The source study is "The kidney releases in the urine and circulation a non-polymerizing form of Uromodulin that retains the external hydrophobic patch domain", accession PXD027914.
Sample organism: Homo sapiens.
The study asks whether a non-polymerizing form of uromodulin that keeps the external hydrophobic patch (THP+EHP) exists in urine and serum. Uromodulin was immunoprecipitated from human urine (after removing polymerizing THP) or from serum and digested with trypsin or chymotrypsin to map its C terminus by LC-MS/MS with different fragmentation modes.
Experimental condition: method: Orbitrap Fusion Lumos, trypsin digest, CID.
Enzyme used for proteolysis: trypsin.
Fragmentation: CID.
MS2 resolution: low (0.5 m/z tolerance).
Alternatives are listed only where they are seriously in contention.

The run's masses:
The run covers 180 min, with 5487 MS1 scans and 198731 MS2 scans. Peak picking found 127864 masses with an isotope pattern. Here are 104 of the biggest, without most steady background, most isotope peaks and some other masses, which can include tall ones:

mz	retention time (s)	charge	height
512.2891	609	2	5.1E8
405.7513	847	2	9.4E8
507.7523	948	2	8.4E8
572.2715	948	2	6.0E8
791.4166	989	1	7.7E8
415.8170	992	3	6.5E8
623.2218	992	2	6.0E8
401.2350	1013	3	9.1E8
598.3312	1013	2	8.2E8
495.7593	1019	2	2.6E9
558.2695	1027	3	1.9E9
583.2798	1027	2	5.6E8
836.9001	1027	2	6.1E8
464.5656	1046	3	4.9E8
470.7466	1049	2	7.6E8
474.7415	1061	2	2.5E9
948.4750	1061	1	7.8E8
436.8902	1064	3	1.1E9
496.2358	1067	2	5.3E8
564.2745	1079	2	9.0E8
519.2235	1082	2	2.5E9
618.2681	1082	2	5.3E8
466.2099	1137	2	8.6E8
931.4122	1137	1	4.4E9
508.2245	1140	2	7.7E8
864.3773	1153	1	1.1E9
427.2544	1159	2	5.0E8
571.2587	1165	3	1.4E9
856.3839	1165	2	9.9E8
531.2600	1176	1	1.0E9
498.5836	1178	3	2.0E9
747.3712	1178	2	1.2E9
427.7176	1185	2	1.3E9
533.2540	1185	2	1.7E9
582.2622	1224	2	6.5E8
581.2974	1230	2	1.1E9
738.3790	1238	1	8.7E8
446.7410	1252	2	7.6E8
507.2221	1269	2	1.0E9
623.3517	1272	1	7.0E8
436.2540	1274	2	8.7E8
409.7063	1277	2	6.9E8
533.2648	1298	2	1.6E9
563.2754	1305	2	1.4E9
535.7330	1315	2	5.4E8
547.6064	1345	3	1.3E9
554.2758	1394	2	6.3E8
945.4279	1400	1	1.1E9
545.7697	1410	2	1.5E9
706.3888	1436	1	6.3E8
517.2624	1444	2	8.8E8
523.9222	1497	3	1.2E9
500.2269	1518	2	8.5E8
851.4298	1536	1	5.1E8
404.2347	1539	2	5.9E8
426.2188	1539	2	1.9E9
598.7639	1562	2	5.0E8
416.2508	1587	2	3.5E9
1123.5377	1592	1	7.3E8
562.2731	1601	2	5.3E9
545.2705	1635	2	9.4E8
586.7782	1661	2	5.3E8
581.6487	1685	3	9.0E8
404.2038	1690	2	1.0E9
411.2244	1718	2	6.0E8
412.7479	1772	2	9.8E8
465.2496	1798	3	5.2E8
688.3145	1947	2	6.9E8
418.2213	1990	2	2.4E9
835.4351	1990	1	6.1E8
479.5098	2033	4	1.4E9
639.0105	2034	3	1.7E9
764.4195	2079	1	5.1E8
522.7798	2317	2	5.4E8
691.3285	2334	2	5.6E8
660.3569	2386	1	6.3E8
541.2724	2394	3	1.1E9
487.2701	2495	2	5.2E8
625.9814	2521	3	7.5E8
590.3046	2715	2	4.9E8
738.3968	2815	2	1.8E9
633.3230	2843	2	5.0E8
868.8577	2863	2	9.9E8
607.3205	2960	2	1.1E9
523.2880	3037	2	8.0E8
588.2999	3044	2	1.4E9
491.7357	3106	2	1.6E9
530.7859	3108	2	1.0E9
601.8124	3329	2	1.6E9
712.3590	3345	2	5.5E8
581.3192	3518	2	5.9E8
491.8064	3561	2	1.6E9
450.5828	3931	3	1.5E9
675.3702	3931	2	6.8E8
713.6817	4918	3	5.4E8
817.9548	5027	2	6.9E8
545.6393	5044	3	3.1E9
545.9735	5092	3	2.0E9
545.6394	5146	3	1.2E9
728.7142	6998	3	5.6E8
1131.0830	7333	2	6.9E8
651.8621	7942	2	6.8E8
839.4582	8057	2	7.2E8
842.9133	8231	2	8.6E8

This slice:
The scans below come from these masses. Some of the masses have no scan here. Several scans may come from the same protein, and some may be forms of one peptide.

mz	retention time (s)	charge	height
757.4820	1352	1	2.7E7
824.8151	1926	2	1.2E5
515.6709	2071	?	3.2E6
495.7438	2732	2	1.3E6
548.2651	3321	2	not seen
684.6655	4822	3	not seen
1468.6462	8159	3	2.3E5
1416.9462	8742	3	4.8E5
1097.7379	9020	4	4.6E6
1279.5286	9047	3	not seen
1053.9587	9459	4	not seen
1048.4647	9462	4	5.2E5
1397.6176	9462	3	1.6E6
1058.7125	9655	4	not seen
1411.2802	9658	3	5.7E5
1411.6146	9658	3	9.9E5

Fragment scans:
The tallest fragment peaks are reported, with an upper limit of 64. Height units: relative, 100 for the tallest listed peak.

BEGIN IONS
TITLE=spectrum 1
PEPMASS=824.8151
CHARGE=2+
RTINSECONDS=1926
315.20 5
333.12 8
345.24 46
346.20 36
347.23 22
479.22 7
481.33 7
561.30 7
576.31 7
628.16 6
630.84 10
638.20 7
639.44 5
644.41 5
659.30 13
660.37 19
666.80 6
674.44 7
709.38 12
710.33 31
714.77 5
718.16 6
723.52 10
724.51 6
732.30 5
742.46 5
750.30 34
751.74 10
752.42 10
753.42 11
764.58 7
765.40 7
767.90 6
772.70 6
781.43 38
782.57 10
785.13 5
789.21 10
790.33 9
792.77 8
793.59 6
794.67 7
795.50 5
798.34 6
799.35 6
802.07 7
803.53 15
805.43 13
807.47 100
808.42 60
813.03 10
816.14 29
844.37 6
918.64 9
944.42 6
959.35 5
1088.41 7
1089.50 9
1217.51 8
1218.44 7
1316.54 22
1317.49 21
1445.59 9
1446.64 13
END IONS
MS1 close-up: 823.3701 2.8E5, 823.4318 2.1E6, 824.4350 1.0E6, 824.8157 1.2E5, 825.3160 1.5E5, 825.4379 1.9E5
Interpretation: GC(cam)HESC(cam)LDEEVEGQ - 0.90
Assignments:
mz,ion
315.20,y3-H2O
333.12,y3
561.30,y5
723.52,b12++
751.74,b13++
805.43,y7
816.14,precursor-H2O++
844.37,b7
918.64,y8
959.35,b8
1088.41,b9
1217.51,b10
1218.44,b10 isotope
1316.54,b11
1317.49,b11 isotope
1445.59,b12

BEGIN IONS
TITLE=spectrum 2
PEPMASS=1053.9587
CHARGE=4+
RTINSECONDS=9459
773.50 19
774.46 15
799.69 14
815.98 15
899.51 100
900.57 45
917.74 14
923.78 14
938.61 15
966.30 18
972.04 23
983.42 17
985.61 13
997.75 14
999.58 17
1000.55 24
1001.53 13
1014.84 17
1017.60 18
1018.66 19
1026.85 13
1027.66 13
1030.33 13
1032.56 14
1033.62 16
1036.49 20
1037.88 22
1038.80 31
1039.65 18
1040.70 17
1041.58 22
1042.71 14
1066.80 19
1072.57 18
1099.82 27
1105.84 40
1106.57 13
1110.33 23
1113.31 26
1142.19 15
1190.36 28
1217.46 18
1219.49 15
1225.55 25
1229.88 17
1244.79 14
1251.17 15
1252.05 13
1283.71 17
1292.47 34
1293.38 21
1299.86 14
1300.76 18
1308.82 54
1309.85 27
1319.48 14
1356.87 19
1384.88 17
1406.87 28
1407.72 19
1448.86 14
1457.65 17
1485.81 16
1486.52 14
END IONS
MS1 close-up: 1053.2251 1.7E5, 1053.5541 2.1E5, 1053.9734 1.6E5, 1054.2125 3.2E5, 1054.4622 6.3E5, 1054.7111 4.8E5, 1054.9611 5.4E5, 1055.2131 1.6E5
Interpretation: GC(cam)HESC(cam)LDEEVEGQGFC(cam)SGPGWDPVTGWGTPNFPALLK and a sodium ion in place of a proton (+21.982 Da), position not fixed by the fragments - 0.40; else something unlisted - 0.60
Assignments:
mz,ion
815.98,b14++
899.51,y8
900.57,y8 isotope
1000.55,y9
1001.53,y9 isotope
1041.58,b18++
1066.80,y20++
1110.33,y21++
1190.36,y22++
1217.46,b10
1292.47,y24++
1300.76,y12
1308.82,b23++
1384.88,y26++
1406.87,b25++
1485.81,b27++

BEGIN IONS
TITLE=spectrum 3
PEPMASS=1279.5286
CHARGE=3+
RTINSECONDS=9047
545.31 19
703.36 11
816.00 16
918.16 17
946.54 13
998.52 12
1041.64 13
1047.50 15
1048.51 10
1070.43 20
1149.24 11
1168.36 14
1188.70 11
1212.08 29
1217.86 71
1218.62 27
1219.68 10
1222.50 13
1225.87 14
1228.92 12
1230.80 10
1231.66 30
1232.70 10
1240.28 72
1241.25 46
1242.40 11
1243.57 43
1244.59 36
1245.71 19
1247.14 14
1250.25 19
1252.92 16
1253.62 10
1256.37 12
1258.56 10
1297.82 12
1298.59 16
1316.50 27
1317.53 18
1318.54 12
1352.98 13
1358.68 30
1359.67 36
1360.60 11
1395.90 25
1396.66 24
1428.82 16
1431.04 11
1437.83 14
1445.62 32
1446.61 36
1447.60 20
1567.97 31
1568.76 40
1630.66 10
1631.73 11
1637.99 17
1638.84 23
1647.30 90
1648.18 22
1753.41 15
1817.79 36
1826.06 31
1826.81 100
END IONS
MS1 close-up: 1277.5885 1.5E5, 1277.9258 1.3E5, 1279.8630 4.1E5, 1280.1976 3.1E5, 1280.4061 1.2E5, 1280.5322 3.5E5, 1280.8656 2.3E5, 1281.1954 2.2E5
Interpretation: GC(cam)HESC(cam)LDEEVEGQGFC(cam)SGPGWDPVTGWGTPNFPA - 0.90
Assignments:
mz,ion
545.31,y5
703.36,y7
816.00,b14++
918.16,b16++
946.54,y9
1041.64,b18++
1047.50,y10
1048.51,y10 isotope
1240.28,b22++
1243.57,y12
1244.59,y12 isotope
1297.82,b23++
1298.59,b11-H2O
1316.50,b11
1317.53,b11 isotope
1358.68,y13
1395.90,b25++
1445.62,b12
1567.97,b28++
1630.66,b14
1631.73,b14 isotope
1826.06,b33++

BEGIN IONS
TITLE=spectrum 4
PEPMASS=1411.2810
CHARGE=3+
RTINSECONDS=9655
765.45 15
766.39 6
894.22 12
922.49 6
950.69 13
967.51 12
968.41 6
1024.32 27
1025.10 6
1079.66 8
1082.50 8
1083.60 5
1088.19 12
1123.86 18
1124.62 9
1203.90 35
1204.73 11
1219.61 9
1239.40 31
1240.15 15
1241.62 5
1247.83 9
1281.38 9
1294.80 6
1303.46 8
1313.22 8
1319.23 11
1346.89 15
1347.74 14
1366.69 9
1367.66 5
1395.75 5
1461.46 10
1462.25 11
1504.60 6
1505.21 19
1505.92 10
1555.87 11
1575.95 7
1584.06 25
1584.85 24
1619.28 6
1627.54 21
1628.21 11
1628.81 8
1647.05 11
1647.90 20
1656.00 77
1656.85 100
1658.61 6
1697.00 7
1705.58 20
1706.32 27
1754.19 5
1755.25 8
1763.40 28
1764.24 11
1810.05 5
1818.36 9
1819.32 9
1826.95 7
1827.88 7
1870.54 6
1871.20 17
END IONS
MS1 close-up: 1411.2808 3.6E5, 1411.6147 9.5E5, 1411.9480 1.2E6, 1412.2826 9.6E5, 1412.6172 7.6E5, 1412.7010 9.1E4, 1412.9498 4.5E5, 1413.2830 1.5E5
Interpretation: YNLTSQDVGSGTSNN(deam)SQAC(cam)AQFLEQ(deam)YFHDSDLAQFMR - 0.40; else YNLTSQDVGSGTSN(deam)NSQAC(cam)AQFLEQ(deam)YFHDSDLAQFMR - 0.20; else YNLTSQDVGSGTSNNSQ(deam)AC(cam)AQFLEQ(deam)YFHDSDLAQFMR - 0.05; else YNLTSQDVGSGTSNN(deam)SQAC(cam)AQ(deam)FLEQYFHDSDLAQFMR - 0.05; else something unlisted - 0.30
Assignments for the leading candidate:
mz,ion
765.45,y6
766.39,y6 isotope
967.51,y8
968.41,y8 isotope
1082.50,y9
1083.60,y9 isotope
1123.86,y18++
1203.90,y19++
1219.61,y10
1239.40,y20++
1247.83,y33+++
1281.38,y34+++
1294.80,y21-H2O++
1303.46,y21++
1319.23,y35+++
1366.69,y11
1367.66,y11 isotope
1395.75,y23-H2O++
1461.46,y24++
1505.21,y25++
1555.87,y26++
1584.06,y27++
1627.54,y28++
1656.00,y29++
1658.61,y13
1705.58,y30++
1754.19,y31-H2O++
1763.40,y31++
1871.20,y33++

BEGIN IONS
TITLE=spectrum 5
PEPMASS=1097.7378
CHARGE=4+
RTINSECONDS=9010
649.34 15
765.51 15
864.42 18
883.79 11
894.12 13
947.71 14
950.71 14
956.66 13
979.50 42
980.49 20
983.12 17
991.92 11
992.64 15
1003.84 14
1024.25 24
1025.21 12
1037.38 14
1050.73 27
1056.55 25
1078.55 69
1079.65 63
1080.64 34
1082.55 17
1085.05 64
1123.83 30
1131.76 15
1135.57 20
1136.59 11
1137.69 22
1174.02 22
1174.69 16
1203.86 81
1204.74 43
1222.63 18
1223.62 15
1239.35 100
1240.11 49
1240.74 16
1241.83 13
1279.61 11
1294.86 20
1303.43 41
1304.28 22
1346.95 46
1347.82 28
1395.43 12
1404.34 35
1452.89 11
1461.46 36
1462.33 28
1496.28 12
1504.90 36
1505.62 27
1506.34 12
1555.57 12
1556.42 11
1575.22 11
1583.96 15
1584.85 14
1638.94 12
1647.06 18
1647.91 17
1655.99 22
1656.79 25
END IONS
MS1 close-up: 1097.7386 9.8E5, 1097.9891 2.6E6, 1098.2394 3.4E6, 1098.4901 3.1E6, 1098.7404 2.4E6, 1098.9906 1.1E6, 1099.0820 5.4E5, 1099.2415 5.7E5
Interpretation: RYN(deam)LTSQDVGSGTSNN(deam)SQAC(cam)AQFLEQYFHDSDLAQFMR - 0.20; else RYN(deam)LTSQDVGSGTSNNSQ(deam)AC(cam)AQFLEQYFHDSDLAQFMR - 0.20; else RYN(deam)LTSQDVGSGTSN(deam)NSQAC(cam)AQFLEQYFHDSDLAQFMR - 0.15; else RYN(deam)LTSQDVGSGTSNNSQAC(cam)AQFLEQ(deam)YFHDSDLAQFMR - 0.15; else something unlisted - 0.30
Assignments for the leading candidate:
mz,ion
649.34,b5
765.51,y6 or y12++
864.42,b7
894.12,y14++
956.66,b18++
979.50,b8
980.49,b8 isotope
983.12,b19-H2O++
991.92,b19++
1024.25,y16++
1037.38,y26+++
1078.55,b9
1082.55,y9
1123.83,y18++
1135.57,b10
1136.59,b10 isotope
1203.86,y19++
1222.63,b11
1223.62,b11 isotope
1239.35,y20++
1279.61,b12
1303.43,y21++
1346.95,y22++
1404.34,y23++
1461.46,y24++
1504.90,y25++
1555.57,y26++
1583.96,y27++
1655.99,y29++

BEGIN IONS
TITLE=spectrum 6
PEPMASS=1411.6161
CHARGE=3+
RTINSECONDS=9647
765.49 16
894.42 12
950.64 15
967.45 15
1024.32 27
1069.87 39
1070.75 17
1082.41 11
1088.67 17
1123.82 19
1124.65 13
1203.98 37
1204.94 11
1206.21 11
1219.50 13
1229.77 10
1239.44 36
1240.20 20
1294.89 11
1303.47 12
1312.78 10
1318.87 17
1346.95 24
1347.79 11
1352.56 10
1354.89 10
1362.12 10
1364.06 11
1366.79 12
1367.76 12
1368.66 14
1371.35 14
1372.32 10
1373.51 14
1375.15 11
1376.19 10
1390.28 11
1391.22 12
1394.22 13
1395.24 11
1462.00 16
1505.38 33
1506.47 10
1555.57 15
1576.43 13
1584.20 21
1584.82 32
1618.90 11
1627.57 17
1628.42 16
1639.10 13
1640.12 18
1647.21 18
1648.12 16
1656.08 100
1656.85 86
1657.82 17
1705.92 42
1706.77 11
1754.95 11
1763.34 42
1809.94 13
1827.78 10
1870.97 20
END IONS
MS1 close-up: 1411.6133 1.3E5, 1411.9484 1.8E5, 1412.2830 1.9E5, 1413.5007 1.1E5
Interpretation: YNLTSQDVGSGTSNNSQAC(cam)AQFLEQ(deam)YFHDSDLAQFMR selected as M+2 - 0.50; else YNLTSQDVGSGTSNNSQAC(cam)AQ(deam)FLEQYFHDSDLAQFMR selected as M+2 - 0.35; else something unlisted - 0.15
Assignments for the leading candidate:
mz,ion
765.49,y6
894.42,y14++
967.45,y8
1082.41,y9
1088.67,y17++
1203.98,y19++
1219.50,y10
1239.44,y20++
1303.47,y21++
1318.87,y35+++
1346.95,y22++
1366.79,y11
1367.76,y11 isotope
1555.57,y26++
1627.57,y28++
1656.08,y29++

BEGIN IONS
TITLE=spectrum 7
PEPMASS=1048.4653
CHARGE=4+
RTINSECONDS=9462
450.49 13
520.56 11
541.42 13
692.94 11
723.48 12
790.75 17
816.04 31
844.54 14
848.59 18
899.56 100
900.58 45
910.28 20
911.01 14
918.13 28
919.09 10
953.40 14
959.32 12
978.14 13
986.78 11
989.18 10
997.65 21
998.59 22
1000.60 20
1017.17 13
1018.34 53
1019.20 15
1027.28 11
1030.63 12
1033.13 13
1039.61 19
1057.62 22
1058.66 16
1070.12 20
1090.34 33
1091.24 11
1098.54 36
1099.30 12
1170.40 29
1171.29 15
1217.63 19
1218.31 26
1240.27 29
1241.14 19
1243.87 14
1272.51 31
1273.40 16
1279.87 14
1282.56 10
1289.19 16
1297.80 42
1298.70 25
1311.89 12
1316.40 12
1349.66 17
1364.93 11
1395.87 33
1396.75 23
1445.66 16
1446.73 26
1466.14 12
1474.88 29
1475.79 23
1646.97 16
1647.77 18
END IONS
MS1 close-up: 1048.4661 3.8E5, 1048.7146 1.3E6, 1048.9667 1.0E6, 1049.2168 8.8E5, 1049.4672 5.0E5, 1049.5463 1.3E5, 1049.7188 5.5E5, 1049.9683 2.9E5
Relative to scan 3, this peptide measures about 354.27 Da heavier. Shared peaks include scan 3's b11, b12, b14++, b16++, b22++, b23++ and b25++. Shifted by that mass: that scan's y5 to 899.56 (y8 here), y7 to 1057.62 (y10 here).
Interpretation: GC(cam)HESC(cam)LDEEVEGQGFC(cam)SGPGWDPVTGWGTPNFPALLK - 0.90
Assignments:
mz,ion
450.49,y8++
541.42,y5
723.48,b12++
816.04,b14++
844.54,b15++ or b7
899.56,y8
900.58,y8 isotope
918.13,b16++
959.32,b8
1000.60,y9
1027.28,y19++
1039.61,y10-H2O
1057.62,y10
1058.66,y10 isotope
1070.12,b19++
1090.34,y21-H2O++
1217.63,b10
1240.27,b22++
1243.87,y11 or y23-H2O++
1297.80,b23++
1316.40,b11
1395.87,b25++
1445.66,b12
1474.88,b27++
1646.97,b30++

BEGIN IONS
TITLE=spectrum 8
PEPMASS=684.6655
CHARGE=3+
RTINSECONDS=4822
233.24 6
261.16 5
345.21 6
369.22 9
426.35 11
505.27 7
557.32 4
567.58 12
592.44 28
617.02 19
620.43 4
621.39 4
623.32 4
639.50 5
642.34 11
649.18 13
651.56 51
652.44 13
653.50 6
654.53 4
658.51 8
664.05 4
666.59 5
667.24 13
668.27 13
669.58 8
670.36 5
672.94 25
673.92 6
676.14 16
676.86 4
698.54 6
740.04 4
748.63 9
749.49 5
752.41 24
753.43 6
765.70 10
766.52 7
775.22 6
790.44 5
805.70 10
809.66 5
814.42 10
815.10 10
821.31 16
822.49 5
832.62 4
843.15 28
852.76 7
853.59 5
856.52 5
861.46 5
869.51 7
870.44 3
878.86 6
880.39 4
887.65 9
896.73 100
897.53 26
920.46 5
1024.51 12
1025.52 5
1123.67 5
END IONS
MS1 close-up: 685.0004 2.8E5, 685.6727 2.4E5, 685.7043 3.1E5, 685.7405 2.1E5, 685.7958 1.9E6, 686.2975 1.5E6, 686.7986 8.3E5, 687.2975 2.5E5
Interpretation: FLSSSPHLPPSSYFN(deam)ASGR - 0.90
Assignments:
mz,ion
233.24,a2
261.16,b2
505.27,y5
592.44,y11++
649.18,y12++
765.70,y14++ or b14-H2O++
809.66,y15++
869.51,b8
870.44,b8 isotope
887.65,y17-H2O++
896.73,y17++

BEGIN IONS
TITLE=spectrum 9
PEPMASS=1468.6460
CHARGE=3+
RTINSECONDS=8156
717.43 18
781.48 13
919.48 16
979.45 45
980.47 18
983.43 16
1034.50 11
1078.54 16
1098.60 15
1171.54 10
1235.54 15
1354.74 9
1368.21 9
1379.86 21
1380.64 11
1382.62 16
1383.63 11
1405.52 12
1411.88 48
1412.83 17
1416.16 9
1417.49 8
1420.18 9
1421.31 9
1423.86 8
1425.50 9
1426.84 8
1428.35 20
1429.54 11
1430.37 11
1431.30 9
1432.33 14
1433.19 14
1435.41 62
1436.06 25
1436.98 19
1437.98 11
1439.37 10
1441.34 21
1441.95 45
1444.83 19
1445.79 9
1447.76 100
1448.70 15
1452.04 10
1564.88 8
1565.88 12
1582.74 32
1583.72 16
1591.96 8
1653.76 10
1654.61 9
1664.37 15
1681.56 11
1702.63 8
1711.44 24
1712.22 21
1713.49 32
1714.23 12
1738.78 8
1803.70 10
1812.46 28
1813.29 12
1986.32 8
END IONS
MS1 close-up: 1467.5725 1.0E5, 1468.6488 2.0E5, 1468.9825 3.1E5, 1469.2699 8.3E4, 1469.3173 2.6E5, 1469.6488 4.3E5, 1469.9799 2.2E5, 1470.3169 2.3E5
Interpretation: RYN(deam)LTSQDVGSGTSN(deam)NSQAC(cam)AQFLEQYFHDSDLAQFM(ox)R - 0.40; else RYNLTSQ(deam)DVGSGTSN(deam)NSQAC(cam)AQFLEQYFHDSDLAQFM(ox)R - 0.25; else RYN(deam)LTSQDVGSGTSNN(deam)SQAC(cam)AQFLEQYFHDSDLAQFM(ox)R - 0.05; else something unlisted - 0.30
Assignments for the leading candidate:
mz,ion
781.48,y6
979.45,b8
980.47,b8 isotope
983.43,y8
1078.54,b9
1098.60,y9 or b21-H2O++
1171.54,b22++
1235.54,y10
1354.74,y22++
1382.62,y11
1383.63,y11 isotope
1411.88,y23++
1430.37,b26++
1582.74,b15
1583.72,b15 isotope
1591.96,y27++
1653.76,b29++
1711.44,b30++
1713.49,y30++
1812.46,b32++

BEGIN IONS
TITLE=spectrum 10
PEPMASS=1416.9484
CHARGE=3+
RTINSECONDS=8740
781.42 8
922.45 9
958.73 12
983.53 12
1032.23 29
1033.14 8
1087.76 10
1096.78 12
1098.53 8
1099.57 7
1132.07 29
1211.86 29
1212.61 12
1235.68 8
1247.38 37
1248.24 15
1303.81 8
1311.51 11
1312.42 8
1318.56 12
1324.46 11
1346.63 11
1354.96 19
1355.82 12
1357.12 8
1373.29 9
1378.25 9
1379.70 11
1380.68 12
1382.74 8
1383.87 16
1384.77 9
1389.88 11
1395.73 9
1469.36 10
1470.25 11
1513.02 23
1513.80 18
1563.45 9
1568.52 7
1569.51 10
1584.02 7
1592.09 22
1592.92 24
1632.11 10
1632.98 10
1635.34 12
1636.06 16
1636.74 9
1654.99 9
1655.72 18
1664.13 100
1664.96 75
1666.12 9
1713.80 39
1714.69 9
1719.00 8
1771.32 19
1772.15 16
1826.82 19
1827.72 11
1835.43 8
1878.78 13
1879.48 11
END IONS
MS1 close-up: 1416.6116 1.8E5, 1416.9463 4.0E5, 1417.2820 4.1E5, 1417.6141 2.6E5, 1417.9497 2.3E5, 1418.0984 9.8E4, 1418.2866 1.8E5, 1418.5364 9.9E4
Interpretation: YNLTSQDVGSGTSNNSQAC(cam)AQ(deam)FLEQYFHDSDLAQFM(ox)R selected as M+2 - 0.45; else YNLTSQDVGSGTSNNSQAC(cam)AQFLEQ(deam)YFHDSDLAQFM(ox)R selected as M+2 - 0.30; else something unlisted - 0.25
Assignments for the leading candidate:
mz,ion
781.42,y6
958.73,y15++
983.53,y8
1032.23,y16++
1096.78,y17++
1098.53,y9
1132.07,y18++
1235.68,y10
1247.38,y20++
1311.51,y21++
1354.96,y22++
1382.74,y11
1469.36,y24++
1513.02,y25++
1563.45,y26++
1592.09,y27++
1635.34,y28++
1655.72,y13-H2O
1664.13,y29++
1878.78,y33++

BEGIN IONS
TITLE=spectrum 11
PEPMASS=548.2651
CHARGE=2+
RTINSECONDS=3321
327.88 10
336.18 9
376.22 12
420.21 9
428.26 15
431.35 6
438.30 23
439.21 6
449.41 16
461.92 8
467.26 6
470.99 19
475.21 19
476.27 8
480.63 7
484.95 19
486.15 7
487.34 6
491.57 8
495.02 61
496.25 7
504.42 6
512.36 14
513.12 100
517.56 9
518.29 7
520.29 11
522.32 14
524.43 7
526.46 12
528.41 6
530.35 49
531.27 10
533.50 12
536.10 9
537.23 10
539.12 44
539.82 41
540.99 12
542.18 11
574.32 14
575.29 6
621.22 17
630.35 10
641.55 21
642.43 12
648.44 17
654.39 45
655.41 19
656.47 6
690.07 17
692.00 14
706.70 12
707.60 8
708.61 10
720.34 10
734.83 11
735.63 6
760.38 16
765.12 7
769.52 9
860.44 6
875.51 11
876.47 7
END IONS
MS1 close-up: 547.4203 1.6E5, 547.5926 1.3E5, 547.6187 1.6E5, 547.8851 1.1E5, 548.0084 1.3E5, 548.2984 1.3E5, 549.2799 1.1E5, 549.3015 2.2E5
Interpretation: DGYWVVSNR - 0.98
Assignments:
mz,ion
336.18,b3
376.22,y3
475.21,y4
476.27,y4 isotope
522.32,b4
539.12,precursor-H2O++
574.32,y5
575.29,y5 isotope
621.22,b5
720.34,b6
760.38,y6

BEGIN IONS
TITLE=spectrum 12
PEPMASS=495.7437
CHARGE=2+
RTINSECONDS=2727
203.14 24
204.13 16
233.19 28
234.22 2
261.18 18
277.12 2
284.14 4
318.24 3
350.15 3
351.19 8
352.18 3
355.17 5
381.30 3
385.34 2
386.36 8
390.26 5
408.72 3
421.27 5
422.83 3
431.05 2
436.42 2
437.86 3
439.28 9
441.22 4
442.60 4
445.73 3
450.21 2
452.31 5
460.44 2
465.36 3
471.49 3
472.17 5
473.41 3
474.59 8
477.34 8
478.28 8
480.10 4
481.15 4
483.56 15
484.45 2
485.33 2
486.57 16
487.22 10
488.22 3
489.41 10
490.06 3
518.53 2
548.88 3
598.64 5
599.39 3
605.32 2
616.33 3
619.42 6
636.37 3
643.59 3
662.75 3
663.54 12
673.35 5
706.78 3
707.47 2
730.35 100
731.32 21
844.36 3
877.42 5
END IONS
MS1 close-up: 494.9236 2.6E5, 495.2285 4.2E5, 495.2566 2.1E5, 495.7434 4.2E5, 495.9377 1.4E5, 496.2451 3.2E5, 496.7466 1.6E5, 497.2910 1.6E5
Interpretation: LFGGNFAHQ - 0.99
Assignments:
mz,ion
233.19,a2
261.18,b2
284.14,y2
318.24,b3
355.17,y3
439.28,y8++
472.17,b5-NH3
486.57,precursor-H2O++
616.33,y5
636.37,b6
673.35,y6
707.47,b7
730.35,y7
731.32,y7 isotope
844.36,b8
877.42,y8

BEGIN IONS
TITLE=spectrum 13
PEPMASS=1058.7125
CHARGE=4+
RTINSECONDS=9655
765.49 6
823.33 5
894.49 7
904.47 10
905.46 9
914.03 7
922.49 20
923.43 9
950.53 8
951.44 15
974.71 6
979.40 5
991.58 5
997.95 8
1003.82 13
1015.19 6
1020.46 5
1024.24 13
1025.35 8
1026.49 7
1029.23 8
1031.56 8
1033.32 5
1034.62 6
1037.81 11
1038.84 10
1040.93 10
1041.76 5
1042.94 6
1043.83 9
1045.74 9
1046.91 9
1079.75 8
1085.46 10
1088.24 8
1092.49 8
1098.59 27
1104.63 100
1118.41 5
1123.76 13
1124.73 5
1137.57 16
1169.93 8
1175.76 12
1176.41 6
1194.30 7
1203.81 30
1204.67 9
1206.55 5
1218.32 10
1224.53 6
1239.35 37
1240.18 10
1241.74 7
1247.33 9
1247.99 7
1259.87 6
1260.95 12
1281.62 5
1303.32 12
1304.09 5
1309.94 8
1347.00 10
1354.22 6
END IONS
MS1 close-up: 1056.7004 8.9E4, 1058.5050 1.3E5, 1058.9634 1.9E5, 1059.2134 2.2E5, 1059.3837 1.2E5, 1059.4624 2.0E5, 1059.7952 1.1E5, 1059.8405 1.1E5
Interpretation: YN(deam)LTSQDVGSGTSN(deam)NSQAC(cam)AQFLEQYFHDSDLAQFMR - 0.15; else YN(deam)LTSQDVGSGTSNN(deam)SQAC(cam)AQFLEQYFHDSDLAQFMR - 0.15; else YN(deam)LTSQDVGSGTSNNSQAC(cam)AQFLEQ(deam)YFHDSDLAQFMR - 0.10; else YN(deam)LTSQDVGSGTSNNSQ(deam)AC(cam)AQFLEQYFHDSDLAQFMR - 0.10; else something unlisted - 0.50
Assignments for the leading candidate:
mz,ion
823.33,b7
904.47,b8-H2O
914.03,b18++
922.49,b8
923.43,b8 isotope
950.53,y15++ or y8-NH3
979.40,b9
1024.24,y16++
1104.63,y29+++
1123.76,y18++
1175.76,y31+++
1203.81,y19++
1206.55,b12-H2O
1224.53,b12
1239.35,y20++
1303.32,y21++
1347.00,y22++

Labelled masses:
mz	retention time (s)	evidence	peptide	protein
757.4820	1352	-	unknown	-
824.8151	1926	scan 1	GC(cam)HESC(cam)LDEEVEGQ	TPP1
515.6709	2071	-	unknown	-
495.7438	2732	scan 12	LFGGNFAHQ	TPP1
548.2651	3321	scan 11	DGYWVVSNR	TPP1
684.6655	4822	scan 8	FLSSSPHLPPSSYFN(deam)ASGR	TPP1
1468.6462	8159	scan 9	RYN(deam)LTSQDVGSGTSN(deam)NSQAC(cam)AQFLEQYFHDSDLAQFM(ox)R (only a guess)	TPP1, if the peptide is right
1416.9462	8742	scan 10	YNLTSQDVGSGTSNNSQAC(cam)AQ(deam)FLEQYFHDSDLAQFM(ox)R selected as M+2 (only a guess)	TPP1, if the peptide is right
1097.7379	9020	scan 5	RYN(deam)LTSQDVGSGTSNN(deam)SQAC(cam)AQFLEQYFHDSDLAQFMR (only a guess)	TPP1, if the peptide is right
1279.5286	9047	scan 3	GC(cam)HESC(cam)LDEEVEGQGFC(cam)SGPGWDPVTGWGTPNFPA	TPP1
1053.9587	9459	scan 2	GC(cam)HESC(cam)LDEEVEGQGFC(cam)SGPGWDPVTGWGTPNFPALLK with a sodium ion in place of a proton (+21.982 Da) (unlocalised) (only a guess)	TPP1, if the peptide is right
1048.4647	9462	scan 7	GC(cam)HESC(cam)LDEEVEGQGFC(cam)SGPGWDPVTGWGTPNFPALLK	TPP1
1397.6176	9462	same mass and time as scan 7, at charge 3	GC(cam)HESC(cam)LDEEVEGQGFC(cam)SGPGWDPVTGWGTPNFPALLK	TPP1
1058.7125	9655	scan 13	YN(deam)LTSQDVGSGTSN(deam)NSQAC(cam)AQFLEQYFHDSDLAQFMR (only a guess)	TPP1, if the peptide is right
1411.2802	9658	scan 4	YNLTSQDVGSGTSNN(deam)SQAC(cam)AQFLEQ(deam)YFHDSDLAQFMR (only a guess)	TPP1, if the peptide is right
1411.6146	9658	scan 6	YNLTSQDVGSGTSNNSQAC(cam)AQFLEQ(deam)YFHDSDLAQFMR selected as M+2 (uncertain)	TPP1

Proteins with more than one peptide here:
- Scans 1, 3, 6, 7, 8, 11 and 12: 7 peptides of Tripeptidyl-peptidase 1 (TPP1, O14773). These scans cover residues 209-254, 429-447, 457-465 and 521-558 of its 563 residues. Scans 2, 4, 5, 9, 10 and 13 may belong here too.